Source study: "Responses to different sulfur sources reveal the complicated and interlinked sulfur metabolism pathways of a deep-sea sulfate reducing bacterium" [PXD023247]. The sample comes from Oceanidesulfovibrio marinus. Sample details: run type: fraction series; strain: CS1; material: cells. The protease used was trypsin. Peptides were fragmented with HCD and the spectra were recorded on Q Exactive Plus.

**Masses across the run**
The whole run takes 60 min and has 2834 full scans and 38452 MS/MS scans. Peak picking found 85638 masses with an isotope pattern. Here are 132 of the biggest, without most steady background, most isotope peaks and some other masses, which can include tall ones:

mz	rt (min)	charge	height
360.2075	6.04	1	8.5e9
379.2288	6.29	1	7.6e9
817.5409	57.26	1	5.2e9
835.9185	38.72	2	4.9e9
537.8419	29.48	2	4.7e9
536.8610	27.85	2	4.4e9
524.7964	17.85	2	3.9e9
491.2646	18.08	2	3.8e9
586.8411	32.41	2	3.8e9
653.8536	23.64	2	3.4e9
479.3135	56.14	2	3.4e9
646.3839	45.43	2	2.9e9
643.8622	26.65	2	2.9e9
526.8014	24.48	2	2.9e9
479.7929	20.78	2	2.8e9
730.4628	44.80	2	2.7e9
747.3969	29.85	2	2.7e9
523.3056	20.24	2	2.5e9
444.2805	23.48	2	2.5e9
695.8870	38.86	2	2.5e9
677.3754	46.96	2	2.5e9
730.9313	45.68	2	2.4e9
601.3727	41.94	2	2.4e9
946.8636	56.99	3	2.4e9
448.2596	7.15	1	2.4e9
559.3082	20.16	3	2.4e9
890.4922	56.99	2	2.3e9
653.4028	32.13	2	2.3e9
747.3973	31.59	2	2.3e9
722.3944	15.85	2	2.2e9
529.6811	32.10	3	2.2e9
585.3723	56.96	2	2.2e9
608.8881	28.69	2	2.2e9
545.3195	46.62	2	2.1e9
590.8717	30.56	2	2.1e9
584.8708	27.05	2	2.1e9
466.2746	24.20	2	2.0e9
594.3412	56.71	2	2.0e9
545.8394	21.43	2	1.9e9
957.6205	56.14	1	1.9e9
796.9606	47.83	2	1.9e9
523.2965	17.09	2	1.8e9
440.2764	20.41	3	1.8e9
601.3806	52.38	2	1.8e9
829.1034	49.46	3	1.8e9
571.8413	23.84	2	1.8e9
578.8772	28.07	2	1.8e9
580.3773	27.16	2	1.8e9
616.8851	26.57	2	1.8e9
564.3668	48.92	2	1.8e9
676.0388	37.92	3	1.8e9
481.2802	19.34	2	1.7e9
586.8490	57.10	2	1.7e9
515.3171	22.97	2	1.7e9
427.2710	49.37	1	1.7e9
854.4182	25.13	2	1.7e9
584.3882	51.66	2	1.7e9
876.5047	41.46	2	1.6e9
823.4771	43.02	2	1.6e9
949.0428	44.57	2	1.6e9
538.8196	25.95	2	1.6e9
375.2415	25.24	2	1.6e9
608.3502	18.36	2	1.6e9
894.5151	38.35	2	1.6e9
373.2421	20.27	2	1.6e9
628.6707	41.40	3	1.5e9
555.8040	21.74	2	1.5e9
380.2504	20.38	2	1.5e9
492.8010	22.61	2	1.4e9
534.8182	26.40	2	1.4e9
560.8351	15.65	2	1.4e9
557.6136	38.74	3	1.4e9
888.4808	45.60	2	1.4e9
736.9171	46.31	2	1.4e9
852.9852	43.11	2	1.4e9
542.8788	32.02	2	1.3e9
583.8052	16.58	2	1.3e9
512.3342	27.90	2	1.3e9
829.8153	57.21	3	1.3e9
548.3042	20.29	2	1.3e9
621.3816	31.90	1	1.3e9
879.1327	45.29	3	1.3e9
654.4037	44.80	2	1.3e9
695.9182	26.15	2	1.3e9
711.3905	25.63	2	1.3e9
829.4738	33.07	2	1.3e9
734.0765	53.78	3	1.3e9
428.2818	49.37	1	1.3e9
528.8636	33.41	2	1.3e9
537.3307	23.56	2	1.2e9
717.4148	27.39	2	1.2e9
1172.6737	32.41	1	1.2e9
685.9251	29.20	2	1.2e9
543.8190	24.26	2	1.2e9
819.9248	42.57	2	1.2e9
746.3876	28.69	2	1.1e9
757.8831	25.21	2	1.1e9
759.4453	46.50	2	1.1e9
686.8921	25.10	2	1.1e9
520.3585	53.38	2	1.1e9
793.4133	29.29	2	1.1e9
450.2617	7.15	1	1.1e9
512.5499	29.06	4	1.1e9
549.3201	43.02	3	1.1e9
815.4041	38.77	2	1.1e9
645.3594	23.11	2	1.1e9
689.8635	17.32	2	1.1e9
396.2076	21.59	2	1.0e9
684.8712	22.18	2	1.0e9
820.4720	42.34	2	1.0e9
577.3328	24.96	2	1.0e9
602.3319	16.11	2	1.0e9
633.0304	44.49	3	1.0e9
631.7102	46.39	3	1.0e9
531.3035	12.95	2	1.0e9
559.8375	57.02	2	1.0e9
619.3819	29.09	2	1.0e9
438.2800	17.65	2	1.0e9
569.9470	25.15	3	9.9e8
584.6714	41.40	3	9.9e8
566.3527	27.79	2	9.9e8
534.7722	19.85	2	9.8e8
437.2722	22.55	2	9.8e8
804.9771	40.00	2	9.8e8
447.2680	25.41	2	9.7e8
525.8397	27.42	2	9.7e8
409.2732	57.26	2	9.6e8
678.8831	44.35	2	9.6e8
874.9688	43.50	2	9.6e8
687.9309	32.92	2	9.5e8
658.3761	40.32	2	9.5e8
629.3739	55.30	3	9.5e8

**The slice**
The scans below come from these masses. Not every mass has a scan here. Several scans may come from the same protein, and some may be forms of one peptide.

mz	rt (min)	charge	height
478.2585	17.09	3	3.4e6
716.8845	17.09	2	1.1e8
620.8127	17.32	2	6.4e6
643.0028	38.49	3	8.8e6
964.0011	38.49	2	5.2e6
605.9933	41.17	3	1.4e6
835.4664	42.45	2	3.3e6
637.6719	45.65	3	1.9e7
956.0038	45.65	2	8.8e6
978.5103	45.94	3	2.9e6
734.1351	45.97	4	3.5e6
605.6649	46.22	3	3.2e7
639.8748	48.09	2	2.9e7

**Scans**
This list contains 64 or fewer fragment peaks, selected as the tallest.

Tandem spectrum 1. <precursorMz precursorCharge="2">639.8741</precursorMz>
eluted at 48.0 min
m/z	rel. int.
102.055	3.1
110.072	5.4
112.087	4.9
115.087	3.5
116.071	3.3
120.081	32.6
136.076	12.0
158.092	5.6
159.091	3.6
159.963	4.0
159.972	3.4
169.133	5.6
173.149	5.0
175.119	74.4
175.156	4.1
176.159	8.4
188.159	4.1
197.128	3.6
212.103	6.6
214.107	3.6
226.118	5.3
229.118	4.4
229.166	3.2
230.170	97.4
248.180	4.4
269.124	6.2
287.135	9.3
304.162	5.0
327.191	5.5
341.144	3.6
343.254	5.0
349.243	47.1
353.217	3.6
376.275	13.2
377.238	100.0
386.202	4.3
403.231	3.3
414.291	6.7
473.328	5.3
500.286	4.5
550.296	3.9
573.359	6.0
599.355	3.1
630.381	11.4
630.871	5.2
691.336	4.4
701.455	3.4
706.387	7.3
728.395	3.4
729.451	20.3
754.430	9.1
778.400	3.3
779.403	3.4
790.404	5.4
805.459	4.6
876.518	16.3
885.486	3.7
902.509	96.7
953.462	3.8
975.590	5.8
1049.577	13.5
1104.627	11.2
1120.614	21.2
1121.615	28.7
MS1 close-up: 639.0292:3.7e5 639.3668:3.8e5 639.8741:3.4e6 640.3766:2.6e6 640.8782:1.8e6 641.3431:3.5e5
Putative peptide: [TMT6plex]-FPVGVFVER (prob. 99%)
Peak labels:
y1: 175.119
y2: 304.162
y3: 403.231
y4: 550.296
y6: 706.387
y7: 805.459
y8: 902.509
b1: 377.238
b3: 573.359
b4: 630.381
b5: 729.451
b6: 876.518
b7: 975.590
b8: 1104.627
y1-NH3: 158.092
y2-NH3: 287.135
y3-NH3: 386.202
y8-NH3: 885.486
a1: 349.243
a5: 701.455
precursor-H2O++: 630.871
int(PV-CO): 169.133
int(PV): 197.128
int(VE): 229.118
int(PVGV): 353.217
int(PVGVF): 500.286
int(PVGVFV): 599.355
E immonium: 102.055
R-NH3 immonium: 112.087
F immonium: 120.081
whole tag: 230.170

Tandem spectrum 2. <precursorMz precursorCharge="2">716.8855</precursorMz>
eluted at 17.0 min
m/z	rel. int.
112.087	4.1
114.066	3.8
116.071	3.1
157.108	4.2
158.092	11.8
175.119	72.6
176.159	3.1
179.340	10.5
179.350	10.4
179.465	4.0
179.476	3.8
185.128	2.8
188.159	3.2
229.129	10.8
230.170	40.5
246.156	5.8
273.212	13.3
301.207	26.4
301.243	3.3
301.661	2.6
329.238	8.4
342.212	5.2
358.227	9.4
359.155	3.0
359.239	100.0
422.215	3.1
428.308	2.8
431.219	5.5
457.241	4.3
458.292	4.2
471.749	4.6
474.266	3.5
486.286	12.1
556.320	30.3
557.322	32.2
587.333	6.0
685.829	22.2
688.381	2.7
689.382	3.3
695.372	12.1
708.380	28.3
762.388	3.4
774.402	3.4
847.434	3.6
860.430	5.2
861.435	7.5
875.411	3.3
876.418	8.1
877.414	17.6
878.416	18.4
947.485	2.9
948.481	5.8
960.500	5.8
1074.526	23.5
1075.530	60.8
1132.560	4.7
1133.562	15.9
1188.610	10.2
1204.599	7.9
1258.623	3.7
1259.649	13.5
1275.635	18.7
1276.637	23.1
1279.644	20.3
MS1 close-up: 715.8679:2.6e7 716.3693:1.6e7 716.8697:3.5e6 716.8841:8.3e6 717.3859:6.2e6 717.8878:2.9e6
Putative peptide: [TMT6plex]-AGQTEGSVDLAR (prob. 99%)
Peak labels:
y1: 175.119
y2: 246.156
y3: 359.239
y4: 474.266
y9: 947.485
y10: 1075.530
y11: 1132.560
b1: 301.207
b2: 358.227
b3: 486.286
b4: 587.333
b7: 860.430
b9: 1074.526
y1-H2O: 157.108
y1-NH3: 158.092
y2-NH3: 229.129
y3-NH3: 342.212
y4-NH3: 457.241
a1: 273.212
a3: 458.292
int(LA): 185.128
int(QTE): 359.155
R-NH3 immonium: 112.087
whole tag: 230.170

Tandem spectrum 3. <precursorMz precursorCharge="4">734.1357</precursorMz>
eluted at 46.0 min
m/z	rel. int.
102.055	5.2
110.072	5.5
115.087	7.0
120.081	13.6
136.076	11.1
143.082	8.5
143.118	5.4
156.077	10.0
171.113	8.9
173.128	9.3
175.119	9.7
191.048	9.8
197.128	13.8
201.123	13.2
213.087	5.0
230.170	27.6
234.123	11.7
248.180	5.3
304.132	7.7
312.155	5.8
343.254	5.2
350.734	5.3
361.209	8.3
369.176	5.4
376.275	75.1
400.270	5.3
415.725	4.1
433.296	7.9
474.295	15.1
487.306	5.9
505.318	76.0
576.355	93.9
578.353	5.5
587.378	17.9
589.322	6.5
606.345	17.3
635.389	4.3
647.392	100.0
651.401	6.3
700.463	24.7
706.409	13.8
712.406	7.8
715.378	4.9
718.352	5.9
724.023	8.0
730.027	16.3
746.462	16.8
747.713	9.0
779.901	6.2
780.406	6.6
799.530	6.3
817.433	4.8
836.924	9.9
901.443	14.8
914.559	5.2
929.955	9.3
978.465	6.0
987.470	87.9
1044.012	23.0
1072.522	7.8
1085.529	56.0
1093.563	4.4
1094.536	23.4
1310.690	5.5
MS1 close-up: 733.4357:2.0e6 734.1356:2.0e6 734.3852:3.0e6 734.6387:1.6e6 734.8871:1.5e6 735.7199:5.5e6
Putative peptide: [TMT6plex]-MIILVDDEDRENEGDLTVAAEK[TMT6plex] (prob. 99%)
Peak labels:
y1: 376.275
y2: 505.318
y3: 576.355
y4: 647.392
y5: 746.462
b1: 361.209
b2: 474.295
b3: 587.378
b4: 700.463
b5: 799.530
b6: 914.559
b10++: 715.378
b11++: 779.901
b12++: 836.924
b13++: 901.443
b14++: 929.955
b15++: 987.470
b16++: 1044.012
b17++: 1094.536
y2-H2O: 487.306
b15-H2O++: 978.465
b17-H2O++: 1085.529
int(AA-CO): 115.087
int(AA): 143.082
int(VA-CO): 143.118
int(VA): 171.113
int(TV-CO): 173.128
int(TV): 201.123
E immonium: 102.055
whole tag: 230.170
b11++ iso1: 780.406

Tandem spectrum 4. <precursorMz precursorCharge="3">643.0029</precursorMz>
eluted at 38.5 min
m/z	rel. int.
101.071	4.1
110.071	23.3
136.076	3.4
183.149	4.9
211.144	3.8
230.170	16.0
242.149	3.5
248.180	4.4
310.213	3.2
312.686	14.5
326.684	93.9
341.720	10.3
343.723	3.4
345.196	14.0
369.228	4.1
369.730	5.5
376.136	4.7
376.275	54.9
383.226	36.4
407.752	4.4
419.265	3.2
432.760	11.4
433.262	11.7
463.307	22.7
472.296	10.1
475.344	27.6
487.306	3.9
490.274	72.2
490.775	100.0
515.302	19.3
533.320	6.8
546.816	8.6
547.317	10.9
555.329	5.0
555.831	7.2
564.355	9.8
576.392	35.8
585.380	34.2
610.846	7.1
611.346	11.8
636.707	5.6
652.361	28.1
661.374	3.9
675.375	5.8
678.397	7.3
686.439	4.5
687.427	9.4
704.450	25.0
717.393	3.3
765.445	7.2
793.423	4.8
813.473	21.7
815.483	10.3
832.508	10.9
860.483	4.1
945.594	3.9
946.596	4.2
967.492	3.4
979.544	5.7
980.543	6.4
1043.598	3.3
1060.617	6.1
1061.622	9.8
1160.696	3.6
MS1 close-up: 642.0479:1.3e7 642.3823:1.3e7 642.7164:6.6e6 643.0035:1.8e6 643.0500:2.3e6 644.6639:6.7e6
Putative peptide: [TMT6plex]-LELPMM[Oxidation]SSDNTSK[TMT6plex] (prob. 98%)
Peak labels:
y1: 376.275
y2: 463.307
y3: 564.355
y4: 678.397
y5: 793.423
y7: 967.492
b2: 472.296
b3: 585.380
b5: 813.473
y4-NH3: 661.374
whole tag: 230.170

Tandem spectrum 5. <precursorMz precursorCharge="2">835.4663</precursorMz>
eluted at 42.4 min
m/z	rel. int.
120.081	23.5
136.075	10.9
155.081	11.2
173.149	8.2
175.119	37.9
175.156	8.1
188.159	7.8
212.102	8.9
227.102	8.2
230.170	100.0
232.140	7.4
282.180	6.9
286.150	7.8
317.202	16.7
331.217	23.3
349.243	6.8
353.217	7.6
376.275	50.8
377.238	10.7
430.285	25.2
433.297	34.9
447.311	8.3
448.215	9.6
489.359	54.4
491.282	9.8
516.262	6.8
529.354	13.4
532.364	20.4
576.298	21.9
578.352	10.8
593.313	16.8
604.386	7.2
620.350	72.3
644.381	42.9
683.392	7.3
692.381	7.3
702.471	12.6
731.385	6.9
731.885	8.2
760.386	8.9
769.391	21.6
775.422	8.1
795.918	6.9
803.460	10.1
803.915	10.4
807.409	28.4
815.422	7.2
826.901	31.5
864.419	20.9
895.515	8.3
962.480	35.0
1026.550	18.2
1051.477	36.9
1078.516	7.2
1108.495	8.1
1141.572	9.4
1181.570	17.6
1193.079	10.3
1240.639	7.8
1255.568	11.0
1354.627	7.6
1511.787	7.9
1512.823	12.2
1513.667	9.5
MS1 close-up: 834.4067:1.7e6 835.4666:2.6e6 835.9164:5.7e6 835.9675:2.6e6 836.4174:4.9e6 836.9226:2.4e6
Putative peptide: [TMT6plex]-TVVDMYQDLK[TMT6plex] (prob. 99%)
Peak labels:
y1: 376.275
y2: 489.359
y3: 604.386
y5: 895.515
y6: 1026.550
y7: 1141.572
y8: 1240.639
b1: 331.217
b2: 430.285
b3: 529.354
b4: 644.381
b5: 775.422
b8: 1181.570
Y immonium: 136.075
whole tag: 230.170
Likely also present: [TMT6plex]-SFEVDEDGFLQR [z=2] - y1 175.119, b3 593.313, y5 620.350, b4 692.381, b5 807.409, y7 864.419, b7 1051.477, y9 1078.516, b8 1108.495, b9 1255.568, y11 1354.627

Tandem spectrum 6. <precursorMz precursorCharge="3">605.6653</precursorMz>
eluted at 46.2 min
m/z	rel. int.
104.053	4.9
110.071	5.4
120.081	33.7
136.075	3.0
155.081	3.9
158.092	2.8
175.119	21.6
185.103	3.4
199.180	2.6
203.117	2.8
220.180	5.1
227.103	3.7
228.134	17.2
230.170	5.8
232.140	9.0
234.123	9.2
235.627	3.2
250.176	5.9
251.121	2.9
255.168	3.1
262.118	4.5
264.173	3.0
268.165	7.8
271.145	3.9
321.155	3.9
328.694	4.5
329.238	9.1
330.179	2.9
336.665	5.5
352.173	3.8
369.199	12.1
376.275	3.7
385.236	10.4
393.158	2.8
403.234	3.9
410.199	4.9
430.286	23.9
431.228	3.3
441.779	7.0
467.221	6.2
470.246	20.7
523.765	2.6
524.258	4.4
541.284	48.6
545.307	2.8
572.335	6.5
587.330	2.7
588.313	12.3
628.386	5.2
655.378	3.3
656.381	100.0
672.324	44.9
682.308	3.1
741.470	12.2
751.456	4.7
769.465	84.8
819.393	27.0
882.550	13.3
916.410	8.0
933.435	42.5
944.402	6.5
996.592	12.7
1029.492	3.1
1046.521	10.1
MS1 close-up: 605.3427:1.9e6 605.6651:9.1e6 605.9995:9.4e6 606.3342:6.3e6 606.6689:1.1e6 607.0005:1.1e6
Putative peptide: [TMT6plex]-VTPEIINFMATHGR (prob. 99%)
Peak labels:
y1: 175.119
y2: 232.140
y3: 369.199
y3++: 185.103
y4: 470.246
y4++: 235.627
y5: 541.284
y5++: 271.145
y6: 672.324
y6++: 336.665
y7: 819.393
y7++: 410.199
y8: 933.435
y8++: 467.221
y9: 1046.521
y9++: 523.765
b1: 329.238
b2: 430.286
b4: 656.381
b5: 769.465
b6: 882.550
b7: 996.592
y1-NH3: 158.092
y3-NH3: 352.173
y5-NH3: 524.258
y8-NH3: 916.410
y9-NH3: 1029.492
b5-H2O: 751.456
a4: 628.386
a5: 741.470
int(PE): 227.103
int(IN): 228.134
int(NF-CO): 234.123
int(NF): 262.118
int(NFM): 393.158
M immonium: 104.053
H immonium: 110.071
F immonium: 120.081
whole tag: 230.170

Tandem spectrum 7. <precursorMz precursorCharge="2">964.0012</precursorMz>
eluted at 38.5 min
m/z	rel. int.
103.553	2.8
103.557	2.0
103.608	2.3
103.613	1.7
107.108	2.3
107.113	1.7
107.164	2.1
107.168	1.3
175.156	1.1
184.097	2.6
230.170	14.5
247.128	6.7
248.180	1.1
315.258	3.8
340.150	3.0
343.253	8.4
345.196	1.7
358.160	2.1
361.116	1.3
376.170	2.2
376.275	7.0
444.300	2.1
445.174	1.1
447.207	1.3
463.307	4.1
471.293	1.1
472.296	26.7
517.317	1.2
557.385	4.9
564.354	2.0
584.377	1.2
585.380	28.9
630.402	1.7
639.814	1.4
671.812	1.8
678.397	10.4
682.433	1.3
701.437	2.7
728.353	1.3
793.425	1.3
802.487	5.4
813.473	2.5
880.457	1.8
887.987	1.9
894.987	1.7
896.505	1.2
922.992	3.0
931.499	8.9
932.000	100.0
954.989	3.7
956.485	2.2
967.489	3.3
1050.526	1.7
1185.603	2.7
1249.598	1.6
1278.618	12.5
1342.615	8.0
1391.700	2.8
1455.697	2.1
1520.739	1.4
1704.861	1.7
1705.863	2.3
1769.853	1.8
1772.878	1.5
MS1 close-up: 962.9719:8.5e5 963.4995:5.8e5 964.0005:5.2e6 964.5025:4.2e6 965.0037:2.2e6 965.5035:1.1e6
The same neutral mass as scan 4, in a different charge state and at about the same time. Recurring here: that scan's b3, b5, y1, y2, y3, y4, y5 and y7.
Putative peptide: [TMT6plex]-LELPMM[Oxidation]SSDNTSK[TMT6plex] (prob. 95%)
Peak labels:
y1: 376.275
y2: 463.307
y3: 564.354
y4: 678.397
y5: 793.425
y6: 880.457
y7: 967.489
y10: 1342.615
y10++: 671.812
y11: 1455.697
y11++: 728.353
b1: 343.253
b2: 472.296
b3: 585.380
b4: 682.433
b5: 813.473
b9: 1249.598
y8-CH4SO: 1050.526
y10-CH4SO: 1278.618
y10-CH4SO++: 639.814
y11-CH4SO: 1391.700
y12-CH4SO: 1520.739
b6-CH4SO: 896.505
b9-CH4SO: 1185.603
a1: 315.258
a2: 444.300
a3: 557.385
precursor-CH4SO++: 932.000
precursor-H2O++: 954.989
whole tag: 230.170

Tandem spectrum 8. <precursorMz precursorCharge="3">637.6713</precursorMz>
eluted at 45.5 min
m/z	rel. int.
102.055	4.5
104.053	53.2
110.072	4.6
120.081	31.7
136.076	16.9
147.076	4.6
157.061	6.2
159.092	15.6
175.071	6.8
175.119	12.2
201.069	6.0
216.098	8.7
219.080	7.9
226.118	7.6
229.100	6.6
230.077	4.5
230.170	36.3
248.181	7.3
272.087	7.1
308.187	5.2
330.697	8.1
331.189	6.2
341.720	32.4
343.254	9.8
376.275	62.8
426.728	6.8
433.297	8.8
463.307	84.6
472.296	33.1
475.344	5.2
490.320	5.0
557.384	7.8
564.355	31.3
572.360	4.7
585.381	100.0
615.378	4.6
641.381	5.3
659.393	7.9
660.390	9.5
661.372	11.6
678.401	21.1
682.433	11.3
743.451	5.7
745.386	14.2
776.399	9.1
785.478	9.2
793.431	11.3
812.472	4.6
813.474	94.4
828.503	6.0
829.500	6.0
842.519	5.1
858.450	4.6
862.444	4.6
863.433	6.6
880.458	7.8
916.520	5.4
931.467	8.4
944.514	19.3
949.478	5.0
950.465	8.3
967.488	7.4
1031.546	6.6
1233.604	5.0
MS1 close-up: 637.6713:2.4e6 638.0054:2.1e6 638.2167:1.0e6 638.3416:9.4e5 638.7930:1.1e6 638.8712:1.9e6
Compared with scan 4, this peptide measures about 15.99 Da lighter. Shared peaks include that scan's b3, b5, y1, y2, y3, y4, y5 and y7.
Putative peptide: [TMT6plex]-LELPMMSSDNTSK[TMT6plex] (prob. 99%)
Peak labels:
y1: 376.275
y2: 463.307
y3: 564.355
y4: 678.401
y5: 793.431
y6: 880.458
y7: 967.488
b1: 343.254
b2: 472.296
b3: 585.381
b4: 682.433
b5: 813.474
b6: 944.514
b7: 1031.546
b9: 1233.604
y4-H2O: 660.390
y4-NH3: 661.372
y4-H2O++: 330.697
y4-NH3++: 331.189
y5-NH3: 776.399
y6-H2O: 862.444
y6-NH3: 863.433
y7-H2O: 949.478
y7-NH3: 950.465
a3: 557.384
a5: 785.478
a6: 916.520
int(SS-CO): 147.076
int(SS-H2O): 157.061
int(SS): 175.071
int(MS-H2O): 201.069
int(NT): 216.098
int(MS): 219.080
int(PM): 229.100
int(DN): 230.077
E immonium: 102.055
M immonium: 104.053
whole tag: 230.170

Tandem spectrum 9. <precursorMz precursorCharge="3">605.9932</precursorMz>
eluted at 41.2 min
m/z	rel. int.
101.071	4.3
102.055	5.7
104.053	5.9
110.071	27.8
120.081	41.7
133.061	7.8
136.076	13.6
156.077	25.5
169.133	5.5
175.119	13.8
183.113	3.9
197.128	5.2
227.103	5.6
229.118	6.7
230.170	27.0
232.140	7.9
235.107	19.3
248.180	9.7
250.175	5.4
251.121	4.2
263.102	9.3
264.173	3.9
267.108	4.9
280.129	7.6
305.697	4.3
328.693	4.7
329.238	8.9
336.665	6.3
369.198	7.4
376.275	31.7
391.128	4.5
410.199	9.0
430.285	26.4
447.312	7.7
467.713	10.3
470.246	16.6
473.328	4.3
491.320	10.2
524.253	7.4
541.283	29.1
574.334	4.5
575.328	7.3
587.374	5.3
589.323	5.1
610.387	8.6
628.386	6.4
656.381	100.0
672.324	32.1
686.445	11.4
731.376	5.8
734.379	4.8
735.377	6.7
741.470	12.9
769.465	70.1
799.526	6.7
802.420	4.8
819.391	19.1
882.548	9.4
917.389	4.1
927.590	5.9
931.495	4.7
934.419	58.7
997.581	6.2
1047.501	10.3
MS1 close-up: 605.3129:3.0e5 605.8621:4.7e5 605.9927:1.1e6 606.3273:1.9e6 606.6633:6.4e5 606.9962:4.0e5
Relative to scan 6, the neutral mass is about 0.98 Da heavier. Shared peaks include that scan's y2, y3, y4, y5, y6, y6++, y7 and y7++. Shifted by that mass, divided by the ion's charge: that scan's b7 to 997.581, y8 to 934.419, y8++ to 467.713, y9 to 1047.501, y9++ to 524.253.
Putative peptide: [TMT6plex]-VTPEIIN[Deamidated]FMATHGR (prob. 99%)
Peak labels:
y1: 175.119
y2: 232.140
y3: 369.198
y4: 470.246
y5: 541.283
y6: 672.324
y6++: 336.665
y7: 819.391
y7++: 410.199
y8: 934.419
y8++: 467.713
y9: 1047.501
y9++: 524.253
b1: 329.238
b2: 430.285
b4: 656.381
b5: 769.465
b6: 882.548
b7: 997.581
y8-NH3: 917.389
a4: 628.386
a5: 741.470
int(PE): 227.103
int(IN[Deamidated]): 229.118
int(N[Deamidated]F-CO): 235.107
int(N[Deamidated]F): 263.102
E immonium: 102.055
M immonium: 104.053
H immonium: 110.071
F immonium: 120.081
whole tag: 230.170

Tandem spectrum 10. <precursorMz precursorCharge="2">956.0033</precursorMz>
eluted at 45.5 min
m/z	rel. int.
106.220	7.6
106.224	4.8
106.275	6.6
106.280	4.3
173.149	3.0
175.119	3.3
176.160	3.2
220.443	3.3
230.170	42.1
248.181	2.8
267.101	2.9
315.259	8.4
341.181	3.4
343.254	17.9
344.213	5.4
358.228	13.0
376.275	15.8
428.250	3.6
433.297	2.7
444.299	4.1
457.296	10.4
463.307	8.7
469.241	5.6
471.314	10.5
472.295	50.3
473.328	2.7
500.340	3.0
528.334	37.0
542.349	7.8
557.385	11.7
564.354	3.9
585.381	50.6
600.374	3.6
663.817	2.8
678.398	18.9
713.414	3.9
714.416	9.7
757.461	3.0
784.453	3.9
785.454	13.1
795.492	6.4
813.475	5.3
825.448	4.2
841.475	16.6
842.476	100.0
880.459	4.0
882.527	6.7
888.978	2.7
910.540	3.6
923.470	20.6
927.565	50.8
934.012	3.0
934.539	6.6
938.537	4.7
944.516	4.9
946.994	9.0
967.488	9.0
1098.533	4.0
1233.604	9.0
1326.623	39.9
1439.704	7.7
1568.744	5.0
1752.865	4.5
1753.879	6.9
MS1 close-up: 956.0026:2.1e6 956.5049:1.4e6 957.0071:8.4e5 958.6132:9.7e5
The same neutral mass as scan 8, in a different charge state and at about the same time. The peaks in common include scan 8's b6, b9, y1, y2, y3, y4, y6 and y7.
Putative peptide: [TMT6plex]-LELPMMSSDNTSK[TMT6plex] (prob. 99%)
Peak labels:
y1: 376.275
y2: 463.307
y3: 564.354
y4: 678.398
y6: 880.459
y7: 967.488
y8: 1098.533
y10: 1326.623
y10++: 663.817
y11: 1439.704
y12: 1568.744
b1: 343.254
b2: 472.295
b3: 585.381
b5: 813.475
b6: 944.516
b9: 1233.604
a1: 315.259
a2: 444.299
a3: 557.385
precursor-H2O++: 946.994
whole tag: 230.170

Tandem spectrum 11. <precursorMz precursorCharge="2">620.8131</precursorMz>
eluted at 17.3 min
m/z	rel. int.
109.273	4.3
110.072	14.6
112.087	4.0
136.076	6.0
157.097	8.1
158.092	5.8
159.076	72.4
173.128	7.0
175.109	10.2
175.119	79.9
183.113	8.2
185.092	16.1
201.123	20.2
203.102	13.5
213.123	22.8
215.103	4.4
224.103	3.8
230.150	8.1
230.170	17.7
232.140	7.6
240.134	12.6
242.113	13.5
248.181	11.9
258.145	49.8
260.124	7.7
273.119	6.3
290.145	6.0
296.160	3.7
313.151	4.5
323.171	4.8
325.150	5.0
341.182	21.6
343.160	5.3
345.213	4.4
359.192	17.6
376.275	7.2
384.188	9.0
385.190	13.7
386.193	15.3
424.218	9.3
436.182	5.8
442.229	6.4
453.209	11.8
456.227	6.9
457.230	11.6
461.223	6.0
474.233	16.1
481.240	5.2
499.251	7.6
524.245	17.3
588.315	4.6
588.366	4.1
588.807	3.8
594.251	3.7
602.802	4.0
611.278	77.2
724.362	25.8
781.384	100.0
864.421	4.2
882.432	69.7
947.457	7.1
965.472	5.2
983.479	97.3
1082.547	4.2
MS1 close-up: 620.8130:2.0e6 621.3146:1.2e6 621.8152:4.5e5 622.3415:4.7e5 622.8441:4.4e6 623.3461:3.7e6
Putative peptide: TGVTTGISAYDR (prob. 99%)
Peak labels:
y1: 175.119
y2: 290.145
y3: 453.209
y4: 524.245
y5: 611.278
y6: 724.362
y7: 781.384
y8: 882.432
y9: 983.479
y10: 1082.547
b2: 159.076
b3: 258.145
b4: 359.192
y1-NH3: 158.092
y2-NH3: 273.119
y3-NH3: 436.182
y5-NH3: 594.251
y8-H2O: 864.421
y9-H2O: 965.472
b3-H2O: 240.134
b4-H2O: 341.182
b5-H2O: 442.229
b6-H2O: 499.251
a3: 230.150
int(GV): 157.097
int(VT-CO): 173.128
int(TT-CO): 175.109
int(VT-H2O): 183.113
int(TT-H2O): 185.092
int(VT): 201.123
int(TT): 203.102
int(TTG-H2O): 242.113
int(TTG): 260.124
R-NH3 immonium: 112.087
Y immonium: 136.076

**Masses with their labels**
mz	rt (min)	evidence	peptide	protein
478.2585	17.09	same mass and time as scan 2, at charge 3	[TMT6plex]-AGQTEGSVDLAR	ribBA
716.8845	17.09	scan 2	[TMT6plex]-AGQTEGSVDLAR	ribBA
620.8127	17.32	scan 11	TGVTTGISAYDR	ribBA
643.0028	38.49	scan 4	[TMT6plex]-LELPMM[Oxidation]SSDNTSK[TMT6plex]	ribBA
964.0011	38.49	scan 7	[TMT6plex]-LELPMM[Oxidation]SSDNTSK[TMT6plex]	ribBA
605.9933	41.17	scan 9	[TMT6plex]-VTPEIIN[Deamidated]FMATHGR	ribBA
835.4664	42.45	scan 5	[TMT6plex]-TVVDMYQDLK[TMT6plex]	2-oxoacid:ferredoxin oxidoreductase subunit beta (A0A6P1ZIK0)
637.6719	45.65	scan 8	[TMT6plex]-LELPMMSSDNTSK[TMT6plex]	ribBA
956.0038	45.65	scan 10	[TMT6plex]-LELPMMSSDNTSK[TMT6plex]	ribBA
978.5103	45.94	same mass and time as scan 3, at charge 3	[TMT6plex]-MIILVDDEDRENEGDLTVAAEK[TMT6plex]	ribBA
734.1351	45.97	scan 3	[TMT6plex]-MIILVDDEDRENEGDLTVAAEK[TMT6plex]	ribBA
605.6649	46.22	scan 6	[TMT6plex]-VTPEIINFMATHGR	ribBA
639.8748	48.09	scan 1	[TMT6plex]-FPVGVFVER	2-oxoacid:ferredoxin oxidoreductase subunit beta (A0A6P1ZIK0)

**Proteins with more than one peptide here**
- Scans 1 and 5: 2 peptides of 2-oxoacid:ferredoxin oxidoreductase subunit beta (DQK91_11440, A0A6P1ZIK0). These scans cover residues 218-227 and 248-256 of its 279 residues.
- Scans 2, 3, 4, 6, 7, 8, 9, 10 and 11: 5 peptides of Riboflavin biosynthesis protein RibBA (ribBA, A0A6M4X8P4). These scans cover residues 18-53, 68-80, 93-104 and 141-152 of its 413 residues.